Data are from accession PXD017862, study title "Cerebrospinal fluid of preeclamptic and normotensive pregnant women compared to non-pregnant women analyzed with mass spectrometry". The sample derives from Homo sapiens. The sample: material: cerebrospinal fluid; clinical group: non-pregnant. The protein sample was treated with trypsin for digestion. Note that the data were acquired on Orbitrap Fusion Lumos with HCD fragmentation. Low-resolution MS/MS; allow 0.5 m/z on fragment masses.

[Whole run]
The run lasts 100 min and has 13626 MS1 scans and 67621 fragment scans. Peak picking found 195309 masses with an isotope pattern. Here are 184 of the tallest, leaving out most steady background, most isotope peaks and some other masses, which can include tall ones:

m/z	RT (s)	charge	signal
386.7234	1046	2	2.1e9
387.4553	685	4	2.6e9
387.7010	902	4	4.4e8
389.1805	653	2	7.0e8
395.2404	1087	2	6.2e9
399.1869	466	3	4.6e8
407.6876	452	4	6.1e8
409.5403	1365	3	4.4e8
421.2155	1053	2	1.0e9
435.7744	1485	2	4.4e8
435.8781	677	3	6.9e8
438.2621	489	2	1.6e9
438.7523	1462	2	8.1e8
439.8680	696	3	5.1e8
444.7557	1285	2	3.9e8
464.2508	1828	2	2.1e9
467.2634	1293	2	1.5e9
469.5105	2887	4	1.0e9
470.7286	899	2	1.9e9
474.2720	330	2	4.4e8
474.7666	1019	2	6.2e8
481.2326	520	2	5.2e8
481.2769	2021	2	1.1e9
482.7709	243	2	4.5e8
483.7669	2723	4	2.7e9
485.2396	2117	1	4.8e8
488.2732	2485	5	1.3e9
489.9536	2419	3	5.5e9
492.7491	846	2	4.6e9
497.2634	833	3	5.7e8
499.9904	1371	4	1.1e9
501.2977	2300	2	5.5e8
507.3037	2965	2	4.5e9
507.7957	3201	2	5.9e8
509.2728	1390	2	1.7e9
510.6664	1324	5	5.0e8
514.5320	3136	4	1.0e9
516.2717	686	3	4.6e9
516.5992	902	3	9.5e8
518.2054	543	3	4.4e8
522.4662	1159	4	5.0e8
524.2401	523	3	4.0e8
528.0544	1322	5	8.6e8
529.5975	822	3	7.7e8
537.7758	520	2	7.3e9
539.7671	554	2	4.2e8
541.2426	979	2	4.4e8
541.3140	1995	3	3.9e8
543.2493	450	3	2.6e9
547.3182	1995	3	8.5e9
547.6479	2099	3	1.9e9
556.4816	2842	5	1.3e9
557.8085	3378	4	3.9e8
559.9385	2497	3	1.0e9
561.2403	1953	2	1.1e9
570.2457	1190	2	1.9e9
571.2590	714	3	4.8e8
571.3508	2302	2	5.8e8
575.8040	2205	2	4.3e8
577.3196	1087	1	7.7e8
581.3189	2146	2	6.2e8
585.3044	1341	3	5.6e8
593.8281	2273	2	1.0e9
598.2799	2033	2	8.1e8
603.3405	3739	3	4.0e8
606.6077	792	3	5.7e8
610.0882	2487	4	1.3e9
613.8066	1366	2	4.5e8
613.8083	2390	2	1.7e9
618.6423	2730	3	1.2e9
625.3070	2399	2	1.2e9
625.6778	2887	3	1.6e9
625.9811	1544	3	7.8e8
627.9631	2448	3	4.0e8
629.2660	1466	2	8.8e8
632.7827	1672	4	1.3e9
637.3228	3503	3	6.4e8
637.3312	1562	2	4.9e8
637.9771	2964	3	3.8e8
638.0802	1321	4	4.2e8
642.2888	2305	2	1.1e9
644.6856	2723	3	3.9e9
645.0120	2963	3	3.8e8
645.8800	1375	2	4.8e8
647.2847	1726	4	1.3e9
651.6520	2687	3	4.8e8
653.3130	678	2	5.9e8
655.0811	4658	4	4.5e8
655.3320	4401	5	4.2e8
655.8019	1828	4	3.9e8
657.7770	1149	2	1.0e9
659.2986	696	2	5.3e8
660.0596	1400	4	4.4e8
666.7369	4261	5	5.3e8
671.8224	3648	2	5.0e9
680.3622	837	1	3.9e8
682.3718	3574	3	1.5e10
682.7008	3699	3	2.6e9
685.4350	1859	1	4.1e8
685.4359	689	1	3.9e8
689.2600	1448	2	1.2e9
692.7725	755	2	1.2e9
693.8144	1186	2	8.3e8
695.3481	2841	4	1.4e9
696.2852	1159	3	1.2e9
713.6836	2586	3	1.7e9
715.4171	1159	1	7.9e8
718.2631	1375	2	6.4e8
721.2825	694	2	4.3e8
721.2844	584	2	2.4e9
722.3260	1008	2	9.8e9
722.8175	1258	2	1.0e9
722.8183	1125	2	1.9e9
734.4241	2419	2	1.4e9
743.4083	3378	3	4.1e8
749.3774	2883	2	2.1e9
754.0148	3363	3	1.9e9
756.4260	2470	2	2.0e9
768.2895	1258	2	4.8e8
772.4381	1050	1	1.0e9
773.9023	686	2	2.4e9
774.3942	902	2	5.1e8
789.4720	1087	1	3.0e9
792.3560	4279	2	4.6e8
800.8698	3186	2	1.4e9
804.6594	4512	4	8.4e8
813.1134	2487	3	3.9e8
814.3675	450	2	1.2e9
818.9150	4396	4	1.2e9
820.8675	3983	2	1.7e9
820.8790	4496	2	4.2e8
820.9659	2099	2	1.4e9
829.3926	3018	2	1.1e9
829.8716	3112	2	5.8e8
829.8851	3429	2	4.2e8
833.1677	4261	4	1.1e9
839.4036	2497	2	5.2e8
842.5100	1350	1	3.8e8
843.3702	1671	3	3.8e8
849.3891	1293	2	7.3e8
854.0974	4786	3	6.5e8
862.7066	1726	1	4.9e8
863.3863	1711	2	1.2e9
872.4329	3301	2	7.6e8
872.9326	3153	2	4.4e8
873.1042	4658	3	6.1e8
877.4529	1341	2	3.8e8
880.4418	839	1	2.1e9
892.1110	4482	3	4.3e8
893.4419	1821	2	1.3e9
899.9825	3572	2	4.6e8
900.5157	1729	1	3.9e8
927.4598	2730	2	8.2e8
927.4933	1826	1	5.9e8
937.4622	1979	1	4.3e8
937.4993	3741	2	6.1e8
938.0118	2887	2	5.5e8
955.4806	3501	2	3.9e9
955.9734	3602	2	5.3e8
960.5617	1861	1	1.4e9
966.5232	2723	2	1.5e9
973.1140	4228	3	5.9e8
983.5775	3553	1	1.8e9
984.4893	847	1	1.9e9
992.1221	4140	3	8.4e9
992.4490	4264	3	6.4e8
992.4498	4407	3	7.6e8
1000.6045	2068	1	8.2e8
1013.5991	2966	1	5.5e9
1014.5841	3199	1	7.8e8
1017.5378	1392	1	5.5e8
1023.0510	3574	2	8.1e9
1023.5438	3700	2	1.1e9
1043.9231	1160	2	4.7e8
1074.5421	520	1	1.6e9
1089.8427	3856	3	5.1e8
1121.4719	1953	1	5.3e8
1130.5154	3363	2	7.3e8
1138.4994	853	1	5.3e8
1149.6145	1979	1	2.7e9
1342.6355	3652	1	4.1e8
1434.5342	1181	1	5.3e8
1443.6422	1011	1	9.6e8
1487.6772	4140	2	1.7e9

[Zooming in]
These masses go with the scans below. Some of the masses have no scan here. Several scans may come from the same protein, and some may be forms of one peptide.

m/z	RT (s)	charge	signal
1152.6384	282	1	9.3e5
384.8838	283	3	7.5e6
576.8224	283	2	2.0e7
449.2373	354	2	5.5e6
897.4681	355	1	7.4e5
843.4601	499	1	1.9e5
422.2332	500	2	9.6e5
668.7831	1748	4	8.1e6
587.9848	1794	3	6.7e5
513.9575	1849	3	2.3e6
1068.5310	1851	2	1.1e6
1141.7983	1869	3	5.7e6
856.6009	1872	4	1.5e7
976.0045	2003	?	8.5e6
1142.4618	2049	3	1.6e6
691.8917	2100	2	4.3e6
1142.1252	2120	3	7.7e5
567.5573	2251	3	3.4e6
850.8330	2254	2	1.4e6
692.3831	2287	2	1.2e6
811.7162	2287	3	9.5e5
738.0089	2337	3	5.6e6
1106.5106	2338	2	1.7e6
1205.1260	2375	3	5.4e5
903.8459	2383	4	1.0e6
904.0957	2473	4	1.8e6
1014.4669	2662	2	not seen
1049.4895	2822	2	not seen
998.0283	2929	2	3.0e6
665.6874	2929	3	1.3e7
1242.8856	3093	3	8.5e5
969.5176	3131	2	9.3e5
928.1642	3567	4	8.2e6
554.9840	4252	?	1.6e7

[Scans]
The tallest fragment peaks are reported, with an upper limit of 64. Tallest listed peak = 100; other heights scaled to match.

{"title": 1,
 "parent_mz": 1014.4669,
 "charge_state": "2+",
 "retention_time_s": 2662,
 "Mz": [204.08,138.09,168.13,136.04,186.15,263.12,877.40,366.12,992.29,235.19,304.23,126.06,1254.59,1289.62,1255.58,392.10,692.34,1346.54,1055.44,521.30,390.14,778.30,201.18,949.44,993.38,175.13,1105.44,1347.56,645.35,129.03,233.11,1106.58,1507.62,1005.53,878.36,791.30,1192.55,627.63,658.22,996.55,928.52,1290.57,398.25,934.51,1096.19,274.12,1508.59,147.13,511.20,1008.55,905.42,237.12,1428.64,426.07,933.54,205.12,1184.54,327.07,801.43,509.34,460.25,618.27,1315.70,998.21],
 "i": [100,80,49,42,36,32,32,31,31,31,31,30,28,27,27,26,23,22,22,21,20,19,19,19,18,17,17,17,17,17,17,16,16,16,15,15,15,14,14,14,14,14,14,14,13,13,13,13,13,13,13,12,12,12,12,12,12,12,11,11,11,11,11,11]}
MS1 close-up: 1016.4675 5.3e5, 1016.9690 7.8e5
First choice: VYYTMDPTQHVNNWMK selected as M+1, near certain
Protein: Receptor-type tyrosine-protein phosphatase delta (PTPRD, P23468)
Identified fragments: y1 = 147.13, y5 = 692.34, y6 = 791.30, y7 = 928.52, y10 = 1254.59, y13^2 = 801.43, b2 = 263.12, b3 = 426.07, b5 = 658.22, y1-H2O = 129.03, b4-H2O = 509.34, a2 = 235.19, a3 = 398.25, Y immonium = 136.04, y10+i = 1255.58

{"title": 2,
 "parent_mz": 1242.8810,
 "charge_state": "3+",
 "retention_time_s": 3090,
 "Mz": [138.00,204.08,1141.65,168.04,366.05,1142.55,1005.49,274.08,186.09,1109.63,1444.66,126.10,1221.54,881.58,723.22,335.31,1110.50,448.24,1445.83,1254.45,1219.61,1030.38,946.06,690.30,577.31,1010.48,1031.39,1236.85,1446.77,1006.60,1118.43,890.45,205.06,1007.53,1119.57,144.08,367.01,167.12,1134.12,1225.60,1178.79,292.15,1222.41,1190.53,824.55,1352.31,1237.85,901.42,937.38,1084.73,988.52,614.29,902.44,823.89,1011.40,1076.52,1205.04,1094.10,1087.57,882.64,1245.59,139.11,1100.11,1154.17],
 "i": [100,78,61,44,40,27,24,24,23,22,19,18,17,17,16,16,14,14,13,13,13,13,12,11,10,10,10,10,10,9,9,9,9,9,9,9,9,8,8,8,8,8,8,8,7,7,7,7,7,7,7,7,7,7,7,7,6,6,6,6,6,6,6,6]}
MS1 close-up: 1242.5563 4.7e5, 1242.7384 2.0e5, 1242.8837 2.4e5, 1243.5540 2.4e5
First choice: RKEAEGTEEGGEEEDDEEM(ox)DPQ(deam)TIDSLIELSTK, likely; else RKEAEGTEEGGEEEDDEEM(ox)DPQTIDSLIELSTK selected as M+1, long shot
Protein: Neurosecretory protein VGF (VGF, O15240)
Identified fragments (best match): y3 = 335.31, y3^2 = 168.04, y4 = 448.24, y5 = 577.31, y6 = 690.30, y8 = 890.45, y9 = 1005.49, y11 = 1219.61, b5 = 614.29, b8 = 901.42, b9 = 1030.38, b10 = 1087.57, b15^2 = 823.89, b16^2 = 881.58, b17^2 = 946.06, b18^2 = 1010.48, b20^2 = 1141.65, b22^2 = 1254.45, y9-NH3 = 988.52, b19^3 or y13^2 = 723.22, precursor-H2O^3 = 1236.85, y9+i = 1006.60, b9+i = 1031.39

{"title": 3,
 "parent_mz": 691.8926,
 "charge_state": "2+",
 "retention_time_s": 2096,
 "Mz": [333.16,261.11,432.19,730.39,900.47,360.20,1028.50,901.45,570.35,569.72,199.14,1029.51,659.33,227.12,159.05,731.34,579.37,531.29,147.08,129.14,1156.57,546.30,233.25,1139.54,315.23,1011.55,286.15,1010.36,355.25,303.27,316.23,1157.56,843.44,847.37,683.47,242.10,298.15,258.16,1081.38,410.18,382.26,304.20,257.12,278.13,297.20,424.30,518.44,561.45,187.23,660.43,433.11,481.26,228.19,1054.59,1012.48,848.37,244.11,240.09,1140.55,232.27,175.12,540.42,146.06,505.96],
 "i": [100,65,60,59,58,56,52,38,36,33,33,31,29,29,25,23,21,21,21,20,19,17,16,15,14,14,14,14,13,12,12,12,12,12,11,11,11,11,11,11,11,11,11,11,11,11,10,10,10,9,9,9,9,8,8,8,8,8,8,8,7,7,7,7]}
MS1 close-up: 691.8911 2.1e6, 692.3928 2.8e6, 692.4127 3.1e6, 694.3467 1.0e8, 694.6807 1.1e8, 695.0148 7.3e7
First choice: LLQQGLAQVEAGR, near certain
Protein: Neurosecretory protein VGF (VGF, O15240)
Identified fragments: y1 = 175.12, y2 = 232.27, y3 = 303.27, y4 = 432.19, y5 = 531.29, y6 = 659.33, y7 = 730.39, y8 = 843.44, y9 = 900.47, y10 = 1028.50, y11 = 1156.57, b2 = 227.12, b3 = 355.25, b5 = 540.42, y3-NH3 = 286.15, y10-H2O^2 = 505.96, y11-NH3 = 1139.54, a2 = 199.14, y4+i = 433.11, y6+i = 660.43, y7+i = 731.34, y9+i = 901.45, y10+i = 1029.51, y11-NH3+i = 1140.55, y11+i = 1157.56

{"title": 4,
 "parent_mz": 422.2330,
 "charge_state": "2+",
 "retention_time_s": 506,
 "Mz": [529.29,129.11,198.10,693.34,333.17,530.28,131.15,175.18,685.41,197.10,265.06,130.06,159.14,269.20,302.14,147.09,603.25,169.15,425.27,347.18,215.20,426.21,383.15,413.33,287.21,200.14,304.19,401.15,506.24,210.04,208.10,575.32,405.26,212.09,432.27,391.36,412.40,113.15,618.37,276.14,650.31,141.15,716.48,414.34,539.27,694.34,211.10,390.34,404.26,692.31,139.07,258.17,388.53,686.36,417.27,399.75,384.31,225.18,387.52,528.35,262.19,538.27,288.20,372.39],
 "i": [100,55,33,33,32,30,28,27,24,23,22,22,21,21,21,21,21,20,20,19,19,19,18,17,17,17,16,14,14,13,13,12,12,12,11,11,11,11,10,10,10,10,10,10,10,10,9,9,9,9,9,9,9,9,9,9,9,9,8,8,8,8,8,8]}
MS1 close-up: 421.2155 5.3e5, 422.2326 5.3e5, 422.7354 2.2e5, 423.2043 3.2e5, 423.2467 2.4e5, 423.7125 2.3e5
First choice: GTGVPVGQ(deam)K, near certain
Protein: Neurotrimin (NTM, Q9P121)
Identified fragments: y1 = 147.09, y2 = 276.14, y3 = 333.17, y4 = 432.27, y5 = 529.29, y7 = 685.41, b2 = 159.14, y1-H2O = 129.11, y2-H2O = 258.17, b2-H2O = 141.15, b3-H2O = 198.10, a2 = 131.15, precursor-H2O^2 = 413.33, y5+i = 530.28, y7+i = 686.36

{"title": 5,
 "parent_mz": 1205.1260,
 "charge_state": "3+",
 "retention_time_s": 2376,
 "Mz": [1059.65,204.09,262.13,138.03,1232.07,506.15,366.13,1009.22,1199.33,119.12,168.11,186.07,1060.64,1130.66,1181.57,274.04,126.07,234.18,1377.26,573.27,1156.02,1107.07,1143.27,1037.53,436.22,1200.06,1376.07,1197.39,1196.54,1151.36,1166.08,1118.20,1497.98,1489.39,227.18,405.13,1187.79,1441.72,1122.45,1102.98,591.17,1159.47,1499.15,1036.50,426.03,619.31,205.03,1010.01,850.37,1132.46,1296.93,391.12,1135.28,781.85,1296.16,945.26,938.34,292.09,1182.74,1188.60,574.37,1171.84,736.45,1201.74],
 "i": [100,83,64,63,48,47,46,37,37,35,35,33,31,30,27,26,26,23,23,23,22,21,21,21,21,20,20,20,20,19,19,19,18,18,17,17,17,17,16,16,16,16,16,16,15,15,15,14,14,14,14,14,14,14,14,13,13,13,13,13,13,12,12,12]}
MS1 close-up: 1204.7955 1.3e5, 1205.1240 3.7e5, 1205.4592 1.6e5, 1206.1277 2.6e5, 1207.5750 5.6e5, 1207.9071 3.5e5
First choice: TC(cam)Q(deam)DINEC(cam)ETTNEC(cam)REDEMC(cam)WNYHGGFR selected as M+1, likely; else TC(cam)Q(deam)DINEC(cam)ETTNEC(cam)R(cit)EDEMC(cam)WNYHGGFR, long shot; else TC(cam)Q(deam)DINEC(cam)ETTN(deam)EC(cam)REDEMC(cam)WNYHGGFR, long shot
Protein: EGF-containing fibulin-like extracellular matrix protein 1 (EFEMP1, Q12805)
Identified fragments (best match): y4 = 436.22, y5 = 573.27, y6 = 736.45, y7 = 850.37, y7^2 = 426.03, y8 = 1036.50, y9 = 1196.54, y15^2 = 1009.22, y17^2 = 1130.66, y20^2 = 1296.16, y21^2 = 1376.07, y23^2 = 1497.98, b2 = 262.13, b3 = 391.12, b4 = 506.15, b5 = 619.31, b9 = 1151.36, b18^2 = 1143.27, b19-H2O^2 = 1200.06, a2 = 234.18

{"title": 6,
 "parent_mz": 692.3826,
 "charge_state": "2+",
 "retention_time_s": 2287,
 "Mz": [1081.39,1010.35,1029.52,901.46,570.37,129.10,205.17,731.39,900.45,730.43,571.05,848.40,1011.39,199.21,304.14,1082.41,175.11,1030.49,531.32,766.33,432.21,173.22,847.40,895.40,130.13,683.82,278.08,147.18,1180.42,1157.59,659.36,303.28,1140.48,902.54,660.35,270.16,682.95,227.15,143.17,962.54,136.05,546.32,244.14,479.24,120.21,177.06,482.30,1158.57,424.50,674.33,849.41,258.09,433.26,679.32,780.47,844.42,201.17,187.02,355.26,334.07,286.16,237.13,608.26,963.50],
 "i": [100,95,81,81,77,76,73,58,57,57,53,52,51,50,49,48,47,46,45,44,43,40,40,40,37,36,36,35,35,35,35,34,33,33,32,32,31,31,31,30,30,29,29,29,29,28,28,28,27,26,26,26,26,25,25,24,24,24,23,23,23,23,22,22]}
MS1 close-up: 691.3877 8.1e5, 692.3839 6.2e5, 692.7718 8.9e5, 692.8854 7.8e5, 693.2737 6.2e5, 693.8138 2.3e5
Against scan 3, this peptide measures about 0.98 Da heavier. Shared peaks include that scan's b2, b3, y1, y3, y4 and y5.
First choice: LLQQGLAQ(deam)VEAGR, likely; else LLQQ(deam)GLAQVEAGR, long shot
Protein: Neurosecretory protein VGF (VGF, O15240)
Identified fragments (best match): y1 = 175.11, y3 = 303.28, y4 = 432.21, y5 = 531.32, y6 = 660.35, y7 = 731.39, y8 = 844.42, y9 = 901.46, y10 = 1029.52, y11 = 1157.59, b2 = 227.15, b3 = 355.26, y3-NH3 = 286.16, a2 = 199.21, y9+i = 902.54, y10+i = 1030.49, y11+i = 1158.57

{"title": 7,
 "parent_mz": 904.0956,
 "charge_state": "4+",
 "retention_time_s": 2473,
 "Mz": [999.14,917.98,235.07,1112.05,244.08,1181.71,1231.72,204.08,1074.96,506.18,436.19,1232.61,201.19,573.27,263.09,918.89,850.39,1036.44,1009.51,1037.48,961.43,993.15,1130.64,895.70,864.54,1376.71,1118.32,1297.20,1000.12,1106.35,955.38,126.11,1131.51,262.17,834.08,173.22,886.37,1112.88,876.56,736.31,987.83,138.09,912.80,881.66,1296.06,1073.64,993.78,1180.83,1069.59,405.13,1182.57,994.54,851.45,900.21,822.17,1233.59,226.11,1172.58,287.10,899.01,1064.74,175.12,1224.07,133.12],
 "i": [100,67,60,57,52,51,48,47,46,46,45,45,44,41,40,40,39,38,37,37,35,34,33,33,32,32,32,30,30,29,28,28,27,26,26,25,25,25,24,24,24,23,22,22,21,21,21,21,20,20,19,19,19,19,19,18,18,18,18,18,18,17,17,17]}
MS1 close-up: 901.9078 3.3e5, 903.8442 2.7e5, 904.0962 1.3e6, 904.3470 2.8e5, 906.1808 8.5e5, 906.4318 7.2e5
First choice: TC(cam)Q(deam)DINEC(cam)ETTNEC(cam)REDEMC(cam)WNYHGGFR selected as M+1, toss-up; else TC(cam)QDINEC(cam)ETTN(deam)EC(cam)REDEMC(cam)WNYHGGFR selected as M+1, long shot; else TC(cam)Q(deam)DINEC(cam)ETTNEC(cam)REDEMC(cam)WN(deam)YHGGFR, long shot
Protein: EGF-containing fibulin-like extracellular matrix protein 1 (EFEMP1, Q12805), if the peptide is right
Identified fragments (best match): y1 = 175.12, y4 = 436.19, y5 = 573.27, y5^2 = 287.10, y6 = 736.31, y7 = 850.39, y8 = 1036.44, y16^2 = 1073.64, y17^2 = 1130.64, y18^2 = 1180.83, y19^2 = 1231.72, y20^2 = 1296.06, y20^3 = 864.54, y21^3 = 917.98, y25^3 = 1074.96, b2 = 262.17, b4 = 506.18, b2-H2O = 244.08, y7+i = 851.45

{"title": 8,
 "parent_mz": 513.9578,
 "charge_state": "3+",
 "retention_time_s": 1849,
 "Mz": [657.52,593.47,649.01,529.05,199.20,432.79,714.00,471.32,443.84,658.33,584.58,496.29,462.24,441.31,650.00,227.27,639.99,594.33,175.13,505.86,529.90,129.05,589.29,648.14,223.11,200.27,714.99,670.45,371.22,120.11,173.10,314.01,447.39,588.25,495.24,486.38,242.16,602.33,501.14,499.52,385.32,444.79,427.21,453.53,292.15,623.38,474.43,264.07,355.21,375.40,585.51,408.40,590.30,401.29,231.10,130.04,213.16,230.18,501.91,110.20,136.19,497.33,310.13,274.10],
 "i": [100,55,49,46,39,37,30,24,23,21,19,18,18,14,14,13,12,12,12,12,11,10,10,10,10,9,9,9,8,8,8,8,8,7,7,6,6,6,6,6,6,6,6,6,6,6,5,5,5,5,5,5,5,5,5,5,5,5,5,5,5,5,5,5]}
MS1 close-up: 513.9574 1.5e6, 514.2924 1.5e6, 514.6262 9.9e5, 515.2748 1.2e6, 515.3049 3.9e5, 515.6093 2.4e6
Against scan 3, this peptide measures about 157.08 Da heavier. Shared peaks include that scan's b2, b3 and y1.
First choice: LLQQ(deam)GLAQVEAGRR, toss-up; else LLQQGLAQ(deam)VEAGRR, long shot
Protein: Neurosecretory protein VGF (VGF, O15240)
Identified fragments (best match): y1 = 175.13, y5 = 588.25, y7^2 = 408.40, y8^2 = 443.84, y10^2 = 529.05, y11^2 = 593.47, y12^2 = 657.52, y13^2 = 714.00, b2 = 227.27, b3 = 355.21, y3-NH3 = 371.22, y4-H2O = 441.31, y6-NH3 = 670.45, a2 = 199.20

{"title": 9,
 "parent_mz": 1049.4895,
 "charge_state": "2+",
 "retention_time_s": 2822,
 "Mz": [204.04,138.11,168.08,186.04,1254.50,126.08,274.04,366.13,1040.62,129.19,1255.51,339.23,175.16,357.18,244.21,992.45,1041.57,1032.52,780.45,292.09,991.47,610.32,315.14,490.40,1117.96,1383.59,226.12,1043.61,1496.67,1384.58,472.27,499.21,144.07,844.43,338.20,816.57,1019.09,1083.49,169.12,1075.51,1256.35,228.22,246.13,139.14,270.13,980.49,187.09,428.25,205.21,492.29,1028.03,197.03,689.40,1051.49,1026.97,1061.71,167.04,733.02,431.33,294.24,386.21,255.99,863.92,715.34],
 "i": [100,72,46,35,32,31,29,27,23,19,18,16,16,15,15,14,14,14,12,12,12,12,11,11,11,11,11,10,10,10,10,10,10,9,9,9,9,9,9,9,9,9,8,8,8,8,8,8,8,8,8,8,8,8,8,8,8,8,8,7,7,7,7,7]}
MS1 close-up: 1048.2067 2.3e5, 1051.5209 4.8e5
First choice: DKLAACLEGNCAEGLGTNYR, near certain
Protein: Prothrombin (F2, P00734)
Identified fragments: y1 = 175.16, y2 = 338.20, y5 = 610.32, y7 = 780.45, y9 = 980.49, y10 = 1083.49, y12 = 1254.50, y13 = 1383.59, y14 = 1496.67, b2 = 244.21, b3 = 357.18, b4 = 428.25, b5 = 499.21, b7 = 715.34, b8 = 844.43, b2-H2O = 226.12, b3-H2O = 339.23, precursor-H2O^2 = 1040.62, y12+i = 1255.51, y13+i = 1384.58

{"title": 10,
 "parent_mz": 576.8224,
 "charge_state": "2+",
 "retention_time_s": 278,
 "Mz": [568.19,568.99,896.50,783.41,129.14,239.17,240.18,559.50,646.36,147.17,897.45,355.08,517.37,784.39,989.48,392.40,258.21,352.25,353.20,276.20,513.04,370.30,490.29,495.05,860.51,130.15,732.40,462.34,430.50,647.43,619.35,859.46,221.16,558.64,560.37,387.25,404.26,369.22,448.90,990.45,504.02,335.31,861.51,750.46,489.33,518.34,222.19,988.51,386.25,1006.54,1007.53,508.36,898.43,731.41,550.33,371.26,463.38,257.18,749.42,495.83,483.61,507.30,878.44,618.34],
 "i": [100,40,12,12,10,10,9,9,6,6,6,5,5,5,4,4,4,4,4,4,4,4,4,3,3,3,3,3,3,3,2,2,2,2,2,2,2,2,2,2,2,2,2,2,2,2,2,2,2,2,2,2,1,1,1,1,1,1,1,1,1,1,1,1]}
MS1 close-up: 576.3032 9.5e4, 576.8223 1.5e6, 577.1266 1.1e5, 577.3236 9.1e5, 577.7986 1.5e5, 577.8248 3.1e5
First choice: QKLHELQEK, near certain
Protein: Apolipoprotein A-I (APOA1, P02647)
Identified fragments: y1 = 147.17, y2 = 276.20, y3 = 404.26, y4 = 517.37, y5 = 646.36, y6 = 783.41, y6^2 = 392.40, y7 = 896.50, y7^2 = 448.90, b3 = 370.30, b4 = 507.30, b6 = 749.42, y1-H2O = 129.14, y2-H2O = 258.21, y3-NH3 = 387.25, b2-H2O = 239.17, b3-H2O = 352.25, b3-NH3 = 353.20, b4-NH3 = 490.29, b5-NH3 = 619.35, b6-NH3 = 732.40, b7-H2O = 859.46, b7-NH3 = 860.51, b8-NH3 = 989.48, precursor-H2O^2 = 568.19, b3+i = 371.26, y4+i = 518.34, y5+i = 647.43, y6+i = 784.39, b7-NH3+i = 861.51, y7+i = 897.45, b8-NH3+i = 990.45

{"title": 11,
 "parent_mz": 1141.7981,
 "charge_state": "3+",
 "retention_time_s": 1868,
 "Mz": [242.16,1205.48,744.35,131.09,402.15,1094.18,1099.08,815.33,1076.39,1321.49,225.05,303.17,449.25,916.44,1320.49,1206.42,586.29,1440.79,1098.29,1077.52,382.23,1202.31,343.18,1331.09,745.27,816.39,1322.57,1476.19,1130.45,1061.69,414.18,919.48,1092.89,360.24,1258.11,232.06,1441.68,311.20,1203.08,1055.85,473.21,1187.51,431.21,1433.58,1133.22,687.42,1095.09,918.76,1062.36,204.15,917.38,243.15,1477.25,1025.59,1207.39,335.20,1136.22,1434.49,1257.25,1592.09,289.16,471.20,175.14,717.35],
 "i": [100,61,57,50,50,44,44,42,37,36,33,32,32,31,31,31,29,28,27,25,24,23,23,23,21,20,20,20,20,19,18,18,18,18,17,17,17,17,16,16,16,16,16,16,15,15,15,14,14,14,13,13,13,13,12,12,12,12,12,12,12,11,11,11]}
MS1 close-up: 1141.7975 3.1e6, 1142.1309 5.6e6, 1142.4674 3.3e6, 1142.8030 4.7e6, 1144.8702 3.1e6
First choice: IQC(cam)AAGYEQSEHNVC(cam)QDIDEC(cam)TAGTHNC(cam)R, near certain
Protein: EGF-containing fibulin-like extracellular matrix protein 1 (EFEMP1, Q12805)
Identified fragments: y1 = 175.14, y2 = 335.20, y3 = 449.25, y4 = 586.29, y5 = 687.42, y6 = 744.35, y7 = 815.33, y8 = 916.44, y9 = 1076.39, y10 = 1205.48, y11 = 1320.49, y12 = 1433.58, y12^2 = 717.35, y15^2 = 918.76, y17^2 = 1025.59, y18^2 = 1094.18, y20^2 = 1202.31, y24^2 = 1440.79, y25^2 = 1476.19, y27^2 = 1592.09, y27^3 = 1061.69, b2 = 242.16, b3 = 402.15, b4 = 473.21, y3-H2O = 431.21, y10-H2O = 1187.51, y21-H2O^2 = 1257.25, y22-H2O^2 = 1321.49, y3^2 or b2-NH3 = 225.05, y6+i = 745.27, y7+i = 816.39, y8+i = 917.38, y9+i = 1077.52, y10+i = 1206.42, y12+i = 1434.49

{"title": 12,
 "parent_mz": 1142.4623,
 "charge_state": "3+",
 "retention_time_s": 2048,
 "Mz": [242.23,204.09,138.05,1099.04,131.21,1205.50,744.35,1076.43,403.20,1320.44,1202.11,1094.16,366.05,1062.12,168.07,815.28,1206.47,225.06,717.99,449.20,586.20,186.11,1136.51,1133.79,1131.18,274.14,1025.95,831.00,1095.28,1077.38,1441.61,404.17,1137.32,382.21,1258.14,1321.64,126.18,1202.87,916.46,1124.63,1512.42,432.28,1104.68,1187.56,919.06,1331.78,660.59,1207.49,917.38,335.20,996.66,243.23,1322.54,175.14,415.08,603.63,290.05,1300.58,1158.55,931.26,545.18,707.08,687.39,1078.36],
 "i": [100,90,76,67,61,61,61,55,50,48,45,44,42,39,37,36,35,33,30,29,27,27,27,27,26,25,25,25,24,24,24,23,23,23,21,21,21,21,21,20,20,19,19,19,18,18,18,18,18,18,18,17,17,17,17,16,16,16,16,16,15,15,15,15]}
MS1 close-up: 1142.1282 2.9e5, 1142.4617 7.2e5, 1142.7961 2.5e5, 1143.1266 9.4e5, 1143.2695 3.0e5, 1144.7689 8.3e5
First choice: IQ(deam)C(cam)AAGYEQSEHNVC(cam)QDIDEC(cam)TAGTHNC(cam)R selected as M+1, very likely
Protein: EGF-containing fibulin-like extracellular matrix protein 1 (EFEMP1, Q12805)
Identified fragments: y1 = 175.14, y2 = 335.20, y2^2 = 168.07, y3 = 449.20, y4 = 586.20, y5 = 687.39, y6 = 744.35, y7 = 815.28, y8 = 916.46, y9 = 1076.43, y10 = 1205.50, y11 = 1320.44, y15^2 = 919.06, y18^2 = 1094.16, y19^2 = 1158.55, y20^2 = 1202.11, y28^3 = 1104.68, b3 = 403.20, b5 = 545.18, b17^2 = 996.66, y10-H2O = 1187.56, y3^2 or b2-H2O = 225.06, precursor-H2O^3 = 1136.51, y9+i = 1077.38, y10+i = 1206.47

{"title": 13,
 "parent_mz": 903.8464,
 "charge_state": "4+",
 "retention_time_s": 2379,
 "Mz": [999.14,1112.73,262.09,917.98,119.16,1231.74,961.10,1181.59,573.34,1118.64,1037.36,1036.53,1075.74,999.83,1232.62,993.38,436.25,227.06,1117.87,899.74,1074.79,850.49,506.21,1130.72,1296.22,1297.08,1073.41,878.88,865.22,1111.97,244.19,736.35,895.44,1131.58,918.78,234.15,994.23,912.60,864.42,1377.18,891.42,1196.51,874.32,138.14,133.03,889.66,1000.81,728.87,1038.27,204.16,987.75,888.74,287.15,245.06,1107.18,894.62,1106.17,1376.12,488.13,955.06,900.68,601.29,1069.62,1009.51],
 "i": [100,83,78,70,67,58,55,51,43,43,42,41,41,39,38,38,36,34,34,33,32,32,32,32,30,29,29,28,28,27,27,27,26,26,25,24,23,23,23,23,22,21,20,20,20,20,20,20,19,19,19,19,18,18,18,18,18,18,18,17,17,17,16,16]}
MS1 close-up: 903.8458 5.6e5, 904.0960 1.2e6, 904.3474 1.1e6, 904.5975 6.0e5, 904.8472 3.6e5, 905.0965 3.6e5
First choice: TC(cam)Q(deam)DINEC(cam)ETTNEC(cam)REDEMC(cam)WNYHGGFR, likely; else TC(cam)QDINEC(cam)ETTN(deam)EC(cam)REDEMC(cam)WNYHGGFR, long shot
Protein: EGF-containing fibulin-like extracellular matrix protein 1 (EFEMP1, Q12805)
Identified fragments (best match): y4 = 436.25, y5 = 573.34, y5^2 = 287.15, y6 = 736.35, y7 = 850.49, y8 = 1036.53, y9 = 1196.51, y11^2 = 728.87, y16^2 = 1073.41, y17^2 = 1130.72, y19^2 = 1231.74, y20^2 = 1296.22, y20^3 = 864.42, y21^2 = 1376.12, y21^3 = 917.98, y22^3 = 961.10, y23^3 = 999.14, y25^3 = 1074.79, y26^3 = 1117.87, b2 = 262.09, b4 = 506.21, b14^2 = 878.88, b2-H2O = 244.19, b4-H2O = 488.13, b5-H2O = 601.29, a2 = 234.15, precursor-H2O^4 = 899.74

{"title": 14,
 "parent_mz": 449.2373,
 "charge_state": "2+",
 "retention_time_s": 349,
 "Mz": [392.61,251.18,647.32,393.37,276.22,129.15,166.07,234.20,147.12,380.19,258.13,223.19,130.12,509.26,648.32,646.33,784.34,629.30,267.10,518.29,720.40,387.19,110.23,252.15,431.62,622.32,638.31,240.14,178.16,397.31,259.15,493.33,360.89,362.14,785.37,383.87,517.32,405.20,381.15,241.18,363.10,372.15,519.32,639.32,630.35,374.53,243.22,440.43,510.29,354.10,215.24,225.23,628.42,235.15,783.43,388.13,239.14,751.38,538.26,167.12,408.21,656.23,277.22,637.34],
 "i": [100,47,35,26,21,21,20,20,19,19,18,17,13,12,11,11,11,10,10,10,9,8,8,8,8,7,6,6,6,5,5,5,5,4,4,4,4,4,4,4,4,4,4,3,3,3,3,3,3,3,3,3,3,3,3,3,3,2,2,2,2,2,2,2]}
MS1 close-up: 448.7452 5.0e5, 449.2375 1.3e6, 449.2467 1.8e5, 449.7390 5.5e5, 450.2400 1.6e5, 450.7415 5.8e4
Relative to scan 10, this peptide measures about 255.17 Da lighter. Recurring here: that scan's y1, y2 and y6^2.
First choice: LHELQ(deam)EK, near certain
Protein: Apolipoprotein A-I (APOA1, P02647)
Identified fragments: y1 = 147.12, y2 = 276.22, y3 = 405.20, y4 = 518.29, y5 = 647.32, y6 = 784.34, y6^2 = 392.61, b2 = 251.18, b3 = 380.19, b4 = 493.33, b5 = 622.32, b6 = 751.38, y1-H2O = 129.15, y2-H2O = 258.13, y3-H2O = 387.19, y5-H2O = 629.30, b3-H2O = 362.14, a2 = 223.19, b3+i = 381.15, y4+i = 519.32, y5+i = 648.32, y6+i = 785.37

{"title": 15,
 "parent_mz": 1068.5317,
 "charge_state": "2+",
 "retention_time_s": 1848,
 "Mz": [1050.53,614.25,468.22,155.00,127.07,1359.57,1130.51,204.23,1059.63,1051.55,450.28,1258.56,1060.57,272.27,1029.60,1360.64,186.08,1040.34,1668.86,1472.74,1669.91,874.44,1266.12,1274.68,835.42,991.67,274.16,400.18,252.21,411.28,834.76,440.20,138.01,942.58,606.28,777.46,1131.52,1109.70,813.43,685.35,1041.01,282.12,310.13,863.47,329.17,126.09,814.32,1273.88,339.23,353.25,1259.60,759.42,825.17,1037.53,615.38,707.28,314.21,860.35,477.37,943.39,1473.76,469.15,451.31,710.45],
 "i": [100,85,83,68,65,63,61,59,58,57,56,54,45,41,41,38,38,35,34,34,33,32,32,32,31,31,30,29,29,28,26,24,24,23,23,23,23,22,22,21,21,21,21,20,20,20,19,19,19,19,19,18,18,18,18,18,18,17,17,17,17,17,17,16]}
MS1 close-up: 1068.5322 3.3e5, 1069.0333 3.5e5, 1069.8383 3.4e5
First choice: GPPSEPVLTQTSEQAPSSAPR, near certain
Protein: Receptor-type tyrosine-protein phosphatase delta (PTPRD, P23468)
Identified fragments: y2 = 272.27, y6 = 614.25, y7 = 685.35, y8 = 813.43, y9 = 942.58, y10 = 1029.60, y11 = 1130.51, y12 = 1258.56, y13 = 1359.57, y14 = 1472.74, y16 = 1668.86, y16^2 = 835.42, y19^2 = 991.67, y20^2 = 1040.34, b2 = 155.00, b3 = 252.21, b4 = 339.23, b5 = 468.22, b8 = 777.46, b2-NH3 = 138.01, b5-H2O = 450.28, b8-H2O = 759.42, b9-H2O = 860.35, a2 = 127.07, a5 = 440.20, precursor-H2O^2 = 1059.63, b5-H2O+i = 451.31, b5+i = 469.15, y6+i = 615.38, y9+i = 943.39, y11+i = 1131.52, y12+i = 1259.60, y13+i = 1360.64, y14+i = 1473.76, y16+i = 1669.91

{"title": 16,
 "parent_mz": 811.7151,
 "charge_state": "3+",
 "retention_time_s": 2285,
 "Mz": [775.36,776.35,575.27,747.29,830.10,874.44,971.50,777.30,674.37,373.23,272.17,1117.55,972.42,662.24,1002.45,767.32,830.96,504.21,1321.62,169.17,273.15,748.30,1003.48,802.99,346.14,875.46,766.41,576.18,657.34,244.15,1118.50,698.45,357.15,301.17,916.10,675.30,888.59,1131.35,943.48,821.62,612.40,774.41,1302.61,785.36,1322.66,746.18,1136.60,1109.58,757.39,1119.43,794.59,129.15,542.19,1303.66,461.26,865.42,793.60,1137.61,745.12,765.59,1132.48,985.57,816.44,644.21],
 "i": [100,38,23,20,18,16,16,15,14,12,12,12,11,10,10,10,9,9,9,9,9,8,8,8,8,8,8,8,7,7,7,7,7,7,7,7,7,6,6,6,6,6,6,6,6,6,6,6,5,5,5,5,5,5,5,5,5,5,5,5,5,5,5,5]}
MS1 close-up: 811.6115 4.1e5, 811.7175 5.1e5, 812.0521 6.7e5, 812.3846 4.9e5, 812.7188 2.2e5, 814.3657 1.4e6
First choice: RQ(deam)EC(cam)SIPVC(cam)GQDQVTVAMTPR, very likely
Protein: Prothrombin (F2, P00734)
Identified fragments: y2 = 272.17, y3 = 373.23, y4 = 504.21, y5 = 575.27, y6 = 674.37, y8 = 874.44, y9 = 1002.45, y10 = 1117.55, y12 = 1302.61, b5 = 662.24, b8 = 971.50, b9 = 1131.35, y6-NH3 = 657.34, y9-NH3 = 985.57, b5-H2O = 644.21, a1 = 129.15, a6 = 747.29, a8 = 943.48, y7 or b6 = 775.36, y15^2 or b14^2 = 830.10, y5+i = 576.18, y6+i = 675.30, y8+i = 875.46, b8+i = 972.42, y10+i = 1118.50, b9+i = 1132.48, y12+i = 1303.66

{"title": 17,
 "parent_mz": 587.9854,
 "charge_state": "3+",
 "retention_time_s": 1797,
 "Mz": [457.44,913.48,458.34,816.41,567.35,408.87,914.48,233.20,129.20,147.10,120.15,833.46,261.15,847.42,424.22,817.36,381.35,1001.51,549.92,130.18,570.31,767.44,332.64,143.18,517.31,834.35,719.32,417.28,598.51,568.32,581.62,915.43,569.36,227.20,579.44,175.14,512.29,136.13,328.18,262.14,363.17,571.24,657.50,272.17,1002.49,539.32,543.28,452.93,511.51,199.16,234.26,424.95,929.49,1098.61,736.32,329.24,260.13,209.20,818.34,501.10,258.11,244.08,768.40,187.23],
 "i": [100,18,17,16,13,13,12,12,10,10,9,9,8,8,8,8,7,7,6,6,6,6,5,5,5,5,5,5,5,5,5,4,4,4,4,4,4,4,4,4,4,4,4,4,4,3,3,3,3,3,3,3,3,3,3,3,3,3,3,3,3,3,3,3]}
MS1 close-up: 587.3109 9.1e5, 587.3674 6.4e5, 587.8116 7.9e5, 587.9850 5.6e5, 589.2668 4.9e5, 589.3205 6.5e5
First choice: ERAPLPPPAPSQFQAR, near certain
Protein: Neurosecretory protein VGF (VGF, O15240)
Identified fragments: y1 = 175.14, y4^2 = 261.15, y6 = 736.32, y7 = 833.46, y8^2 = 452.93, y9 = 1001.51, y10 = 1098.61, y10^2 = 549.92, y11^2 = 598.51, b5 = 567.35, b9 = 929.49, y7-NH3 = 816.41, a2 = 258.11, F immonium = 120.15, b5+i = 568.32, y7-NH3+i = 817.36, y7+i = 834.35, y9+i = 1002.49

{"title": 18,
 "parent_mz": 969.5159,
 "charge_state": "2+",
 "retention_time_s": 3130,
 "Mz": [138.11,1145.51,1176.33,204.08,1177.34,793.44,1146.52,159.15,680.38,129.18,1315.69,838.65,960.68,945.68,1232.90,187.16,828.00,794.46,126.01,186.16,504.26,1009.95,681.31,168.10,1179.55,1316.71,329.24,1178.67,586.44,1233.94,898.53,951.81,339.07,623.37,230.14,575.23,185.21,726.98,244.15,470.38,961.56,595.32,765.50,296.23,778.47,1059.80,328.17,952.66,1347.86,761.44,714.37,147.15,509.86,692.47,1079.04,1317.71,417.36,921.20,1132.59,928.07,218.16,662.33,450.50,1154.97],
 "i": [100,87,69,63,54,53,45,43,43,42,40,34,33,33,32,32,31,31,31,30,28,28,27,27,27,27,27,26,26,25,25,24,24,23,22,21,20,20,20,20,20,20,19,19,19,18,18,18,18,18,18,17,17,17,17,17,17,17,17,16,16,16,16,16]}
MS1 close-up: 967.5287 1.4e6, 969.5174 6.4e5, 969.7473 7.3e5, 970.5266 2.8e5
First choice: LAVTTHGLPCLAWASAQAK, near certain
Protein: Prothrombin (F2, P00734)
Identified fragments: y1 = 147.15, y2 = 218.16, y4 = 417.36, y5 = 504.26, y6 = 575.23, y7 = 761.44, y9 = 945.68, y11 = 1145.51, y13 = 1315.69, y14^2 = 726.98, y16^2 = 828.00, b2 = 185.21, b6 = 623.37, b7 = 680.38, b8 = 793.44, y1-H2O = 129.18, y3-H2O = 328.17, y3-NH3 = 329.24, b2-NH3 = 168.10, b7-H2O = 662.33, a6 = 595.32, a8 = 765.50, precursor-H2O^2 = 960.68, W immonium = 159.15, b8+i = 794.46, y11+i = 1146.52, y13+i = 1316.71

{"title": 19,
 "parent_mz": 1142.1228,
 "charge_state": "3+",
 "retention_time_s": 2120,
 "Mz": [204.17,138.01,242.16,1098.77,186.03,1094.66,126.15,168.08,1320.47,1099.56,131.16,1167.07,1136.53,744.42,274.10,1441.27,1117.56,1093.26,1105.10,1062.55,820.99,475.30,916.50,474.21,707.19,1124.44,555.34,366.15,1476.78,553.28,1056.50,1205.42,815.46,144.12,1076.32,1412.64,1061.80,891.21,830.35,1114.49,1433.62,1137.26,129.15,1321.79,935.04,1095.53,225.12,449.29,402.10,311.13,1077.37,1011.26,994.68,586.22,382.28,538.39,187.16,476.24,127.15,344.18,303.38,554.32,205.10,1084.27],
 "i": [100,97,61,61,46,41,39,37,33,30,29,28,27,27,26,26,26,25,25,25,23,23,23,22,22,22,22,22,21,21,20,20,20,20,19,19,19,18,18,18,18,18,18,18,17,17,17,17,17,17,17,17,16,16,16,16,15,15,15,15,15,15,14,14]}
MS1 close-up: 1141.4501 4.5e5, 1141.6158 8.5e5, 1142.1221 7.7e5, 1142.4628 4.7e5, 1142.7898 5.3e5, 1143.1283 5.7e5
First choice: IQC(cam)AAGYEQSEHN(deam)VC(cam)QDIDEC(cam)TAGTHNC(cam)R, toss-up; else IQC(cam)AAGYEQSEHNVC(cam)Q(deam)DIDEC(cam)TAGTHNC(cam)R, toss-up; else IQC(cam)AAGYEQ(deam)SEHNVC(cam)QDIDEC(cam)TAGTHNC(cam)R, long shot
Protein: EGF-containing fibulin-like extracellular matrix protein 1 (EFEMP1, Q12805)
Identified fragments (best match): y2^2 = 168.08, y3 = 449.29, y4 = 586.22, y5^2 = 344.18, y6 = 744.42, y7 = 815.46, y8 = 916.50, y9 = 1076.32, y10 = 1205.42, y11 = 1320.47, y12 = 1433.62, y18^2 = 1094.66, y23^2 = 1412.64, y24^2 = 1441.27, y25^2 = 1476.78, b2 = 242.16, b3 = 402.10, b28^3 = 1084.27, b2-NH3 or y3^2 = 225.12, precursor-H2O^3 = 1136.53, y9+i = 1077.37

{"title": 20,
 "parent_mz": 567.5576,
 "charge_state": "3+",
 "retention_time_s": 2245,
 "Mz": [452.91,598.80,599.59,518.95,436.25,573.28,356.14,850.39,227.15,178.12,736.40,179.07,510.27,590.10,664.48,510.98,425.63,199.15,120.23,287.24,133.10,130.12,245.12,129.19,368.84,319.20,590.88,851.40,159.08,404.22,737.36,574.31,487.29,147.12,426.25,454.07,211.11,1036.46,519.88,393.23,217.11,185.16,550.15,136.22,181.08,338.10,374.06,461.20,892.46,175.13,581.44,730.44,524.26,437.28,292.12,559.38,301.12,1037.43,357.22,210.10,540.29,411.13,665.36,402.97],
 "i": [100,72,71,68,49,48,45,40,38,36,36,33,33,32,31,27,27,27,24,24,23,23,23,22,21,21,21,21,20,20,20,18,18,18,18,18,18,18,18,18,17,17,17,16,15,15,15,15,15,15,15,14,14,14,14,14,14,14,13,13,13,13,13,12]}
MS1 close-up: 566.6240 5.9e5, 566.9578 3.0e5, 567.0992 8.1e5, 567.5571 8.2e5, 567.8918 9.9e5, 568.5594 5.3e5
First choice: EDEMC(cam)WNYHGGFR, near certain
Protein: EGF-containing fibulin-like extracellular matrix protein 1 (EFEMP1, Q12805)
Identified fragments: y1 = 175.13, y4 = 436.25, y5 = 573.28, y5^2 = 287.24, y6 = 736.40, y6^2 = 368.84, y7 = 850.39, y7^2 = 425.63, y8 = 1036.46, y8^2 = 518.95, y9^2 = 598.80, y10^2 = 664.48, b2 = 245.12, b3 = 374.06, b3-H2O = 356.14, a2 = 217.11, F immonium = 120.23, Y immonium = 136.22, W immonium = 159.08, b3-H2O+i = 357.22, y4+i = 437.28, y5+i = 574.31, y6+i = 737.36, y7+i = 851.40, y8+i = 1037.43

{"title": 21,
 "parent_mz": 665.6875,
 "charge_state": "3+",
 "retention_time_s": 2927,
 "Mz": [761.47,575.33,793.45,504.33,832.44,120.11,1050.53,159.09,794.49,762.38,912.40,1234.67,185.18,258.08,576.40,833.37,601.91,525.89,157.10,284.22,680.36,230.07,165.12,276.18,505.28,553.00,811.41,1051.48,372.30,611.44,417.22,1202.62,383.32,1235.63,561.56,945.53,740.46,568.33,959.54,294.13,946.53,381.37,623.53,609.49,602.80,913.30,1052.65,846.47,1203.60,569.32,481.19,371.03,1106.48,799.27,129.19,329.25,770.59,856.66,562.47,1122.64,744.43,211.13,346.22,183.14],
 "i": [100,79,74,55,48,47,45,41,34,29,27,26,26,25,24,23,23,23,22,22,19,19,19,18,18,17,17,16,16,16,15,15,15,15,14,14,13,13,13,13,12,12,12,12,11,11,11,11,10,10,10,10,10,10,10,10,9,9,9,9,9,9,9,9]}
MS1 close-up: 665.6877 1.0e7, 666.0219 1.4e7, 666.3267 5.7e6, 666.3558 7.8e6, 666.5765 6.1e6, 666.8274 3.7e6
Relative to scan 18, this peptide measures about 57.02 Da heavier. Recurring here: scan 18's b2, b7, b8, y4, y5, y6, y7 and y9. Shifted by that mass, divided by the ion's charge: that scan's y11 to 1202.62, y16^2 to 856.66.
First choice: LAVTTHGLPC(cam)LAWASAQAK, near certain
Protein: Prothrombin (F2, P00734)
Identified fragments: y3 = 346.22, y4 = 417.22, y5 = 504.33, y6 = 575.33, y7 = 761.47, y7^2 = 381.37, y8 = 832.44, y9 = 945.53, y11 = 1202.62, y11^2 = 601.91, y16^2 = 856.66, b2 = 185.18, b3 = 284.22, b7 = 680.36, b8 = 793.45, b10 = 1050.53, b10^2 = 525.89, b12 = 1234.67, a2 = 157.10, W immonium = 159.09, y5+i = 505.28, y6+i = 576.40, y7+i = 762.38, b8+i = 794.49, y8+i = 833.37, b10+i = 1051.48, y11+i = 1203.60, b12+i = 1235.63

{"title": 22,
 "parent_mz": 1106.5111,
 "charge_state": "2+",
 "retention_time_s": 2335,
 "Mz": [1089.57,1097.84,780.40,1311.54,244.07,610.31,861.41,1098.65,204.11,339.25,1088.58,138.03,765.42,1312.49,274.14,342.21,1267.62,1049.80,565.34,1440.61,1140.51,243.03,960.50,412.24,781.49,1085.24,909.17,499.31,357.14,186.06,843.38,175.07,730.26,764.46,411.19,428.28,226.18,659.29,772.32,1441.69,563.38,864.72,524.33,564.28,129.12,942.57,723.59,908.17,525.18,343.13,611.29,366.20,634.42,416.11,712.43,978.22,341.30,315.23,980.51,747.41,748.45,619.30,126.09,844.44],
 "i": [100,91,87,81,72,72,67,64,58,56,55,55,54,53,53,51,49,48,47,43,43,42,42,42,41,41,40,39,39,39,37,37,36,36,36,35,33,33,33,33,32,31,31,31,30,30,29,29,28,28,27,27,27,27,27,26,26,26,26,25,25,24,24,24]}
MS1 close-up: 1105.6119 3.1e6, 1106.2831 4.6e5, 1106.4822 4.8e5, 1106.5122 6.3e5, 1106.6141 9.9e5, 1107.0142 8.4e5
Relative to scan 9, the neutral mass is about 114.04 Da heavier. The peaks in common include scan 9's b2, b3, b4, b5, y1, y5, y7 and y9.
First choice: DKLAAC(cam)LEGNC(cam)AEGLGTNYR, near certain
Protein: Prothrombin (F2, P00734)
Identified fragments: y1 = 175.07, y5 = 610.31, y7 = 780.40, y9 = 980.51, y10 = 1140.51, y12 = 1311.54, y13 = 1440.61, b2 = 244.07, b3 = 357.14, b4 = 428.28, b5 = 499.31, b6 = 659.29, b7 = 772.32, b2-H2O = 226.18, b3-H2O = 339.25, b4-NH3 = 411.19, precursor-H2O^2 = 1097.84, y5+i = 611.29, y7+i = 781.49, y12+i = 1312.49, y13+i = 1441.69

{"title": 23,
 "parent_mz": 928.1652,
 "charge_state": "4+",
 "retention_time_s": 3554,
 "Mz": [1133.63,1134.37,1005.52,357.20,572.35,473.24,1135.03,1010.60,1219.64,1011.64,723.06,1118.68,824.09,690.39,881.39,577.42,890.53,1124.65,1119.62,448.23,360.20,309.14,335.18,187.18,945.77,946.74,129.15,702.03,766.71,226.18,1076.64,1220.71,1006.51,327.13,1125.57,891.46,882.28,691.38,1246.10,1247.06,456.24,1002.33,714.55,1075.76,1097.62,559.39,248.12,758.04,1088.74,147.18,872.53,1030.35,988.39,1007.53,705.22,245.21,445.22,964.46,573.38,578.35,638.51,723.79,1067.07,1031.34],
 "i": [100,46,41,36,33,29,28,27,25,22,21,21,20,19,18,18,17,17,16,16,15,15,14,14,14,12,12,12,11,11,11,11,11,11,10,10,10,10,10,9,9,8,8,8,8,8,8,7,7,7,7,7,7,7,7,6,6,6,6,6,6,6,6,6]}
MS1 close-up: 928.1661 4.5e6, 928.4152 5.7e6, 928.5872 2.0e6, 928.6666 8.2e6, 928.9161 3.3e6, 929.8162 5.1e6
First choice: RKEAEGTEEGGEEEDDEEMDPQTIDSLIELSTK, near certain
Protein: Neurosecretory protein VGF (VGF, O15240)
Identified fragments: y1 = 147.18, y2 = 248.12, y3 = 335.18, y4 = 448.23, y5 = 577.42, y6 = 690.39, y8 = 890.53, y9 = 1005.52, y10 = 1118.68, y11 = 1219.64, y13^2 = 723.06, b9 = 1030.35, b13^2 = 702.03, b15^2 = 824.09, b16^2 = 881.39, b17^2 = 945.77, b18^2 = 1010.60, b19^2 = 1075.76, b20^2 = 1133.63, b22^2 = 1246.10, y5-H2O = 559.39, b19-H2O^2 = 1067.07, b20-H2O^2 = 1124.65, a1 or y1-H2O = 129.15, y5+i = 578.35, y6+i = 691.38, y8+i = 891.46, y9+i = 1006.51, y10+i = 1119.62, y11+i = 1220.71

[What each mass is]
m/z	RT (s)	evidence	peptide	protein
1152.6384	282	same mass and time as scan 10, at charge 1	QKLHELQEK	APOA1
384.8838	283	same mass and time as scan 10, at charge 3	QKLHELQEK	APOA1
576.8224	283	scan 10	QKLHELQEK	APOA1
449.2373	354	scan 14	LHELQ(deam)EK	APOA1
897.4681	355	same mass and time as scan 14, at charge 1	LHELQ(deam)EK	APOA1
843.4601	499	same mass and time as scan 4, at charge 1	GTGVPVGQ(deam)K	NTM
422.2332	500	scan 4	GTGVPVGQ(deam)K	NTM
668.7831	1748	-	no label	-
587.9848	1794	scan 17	ERAPLPPPAPSQFQAR	VGF
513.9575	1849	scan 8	LLQQ(deam)GLAQVEAGRR (site uncertain)	VGF
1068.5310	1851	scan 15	GPPSEPVLTQTSEQAPSSAPR	PTPRD
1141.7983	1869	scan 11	IQC(cam)AAGYEQSEHNVC(cam)QDIDEC(cam)TAGTHNC(cam)R	EFEMP1
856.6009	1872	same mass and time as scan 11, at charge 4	IQC(cam)AAGYEQSEHNVC(cam)QDIDEC(cam)TAGTHNC(cam)R	EFEMP1
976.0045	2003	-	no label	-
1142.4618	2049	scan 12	IQ(deam)C(cam)AAGYEQSEHNVC(cam)QDIDEC(cam)TAGTHNC(cam)R selected as M+1	EFEMP1
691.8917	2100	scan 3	LLQQGLAQVEAGR	VGF
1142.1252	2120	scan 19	IQC(cam)AAGYEQSEHN(deam)VC(cam)QDIDEC(cam)TAGTHNC(cam)R (site uncertain)	EFEMP1
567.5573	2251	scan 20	EDEMC(cam)WNYHGGFR	EFEMP1
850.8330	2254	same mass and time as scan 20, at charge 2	EDEMC(cam)WNYHGGFR	EFEMP1
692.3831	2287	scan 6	LLQQGLAQ(deam)VEAGR (site uncertain)	VGF
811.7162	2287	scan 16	RQ(deam)EC(cam)SIPVC(cam)GQDQVTVAMTPR	F2
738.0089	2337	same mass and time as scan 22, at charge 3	DKLAAC(cam)LEGNC(cam)AEGLGTNYR	F2
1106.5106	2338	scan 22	DKLAAC(cam)LEGNC(cam)AEGLGTNYR	F2
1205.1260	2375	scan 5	TC(cam)Q(deam)DINEC(cam)ETTNEC(cam)REDEMC(cam)WNYHGGFR selected as M+1 (modification uncertain)	EFEMP1
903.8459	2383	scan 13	TC(cam)Q(deam)DINEC(cam)ETTNEC(cam)REDEMC(cam)WNYHGGFR (site uncertain)	EFEMP1
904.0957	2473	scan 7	TC(cam)Q(deam)DINEC(cam)ETTNEC(cam)REDEMC(cam)WNYHGGFR selected as M+1 (uncertain)	EFEMP1, if the peptide is right
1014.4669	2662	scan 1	VYYTMDPTQHVNNWMK selected as M+1	PTPRD
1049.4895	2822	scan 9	DKLAACLEGNCAEGLGTNYR	F2
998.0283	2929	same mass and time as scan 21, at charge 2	LAVTTHGLPC(cam)LAWASAQAK	F2
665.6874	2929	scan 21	LAVTTHGLPC(cam)LAWASAQAK	F2
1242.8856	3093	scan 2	RKEAEGTEEGGEEEDDEEM(ox)DPQ(deam)TIDSLIELSTK (modification uncertain)	VGF
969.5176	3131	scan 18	LAVTTHGLPCLAWASAQAK	F2
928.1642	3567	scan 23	RKEAEGTEEGGEEEDDEEMDPQTIDSLIELSTK	VGF
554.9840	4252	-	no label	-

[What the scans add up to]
- Scans 1 and 15: 2 peptides of Receptor-type tyrosine-protein phosphatase delta (PTPRD, P23468). These scans cover residues 402-422 and 453-468 of its 1912 residues.
- Scans 2, 3, 6, 8, 17 and 23: 4 peptides of Neurosecretory protein VGF (VGF, O15240). These scans cover residues 219-234, 296-309 and 429-461 of its 615 residues.
- Scans 5, 11, 12, 13, 19 and 20: 3 peptides of EGF-containing fibulin-like extracellular matrix protein 1 (EFEMP1, Q12805). These scans cover residues 157-185 and 331-358 of its 493 residues. Scan 7 may belong here too.
- Scans 9, 16, 18, 21 and 22: 3 peptides of Prothrombin (F2, P00734). These scans cover residues 98-117, 178-198 and 225-243 of its 622 residues.
- Scans 10 and 14: 2 peptides of Apolipoprotein A-I (APOA1, P02647). These scans cover residues 156-164 of its 267 residues.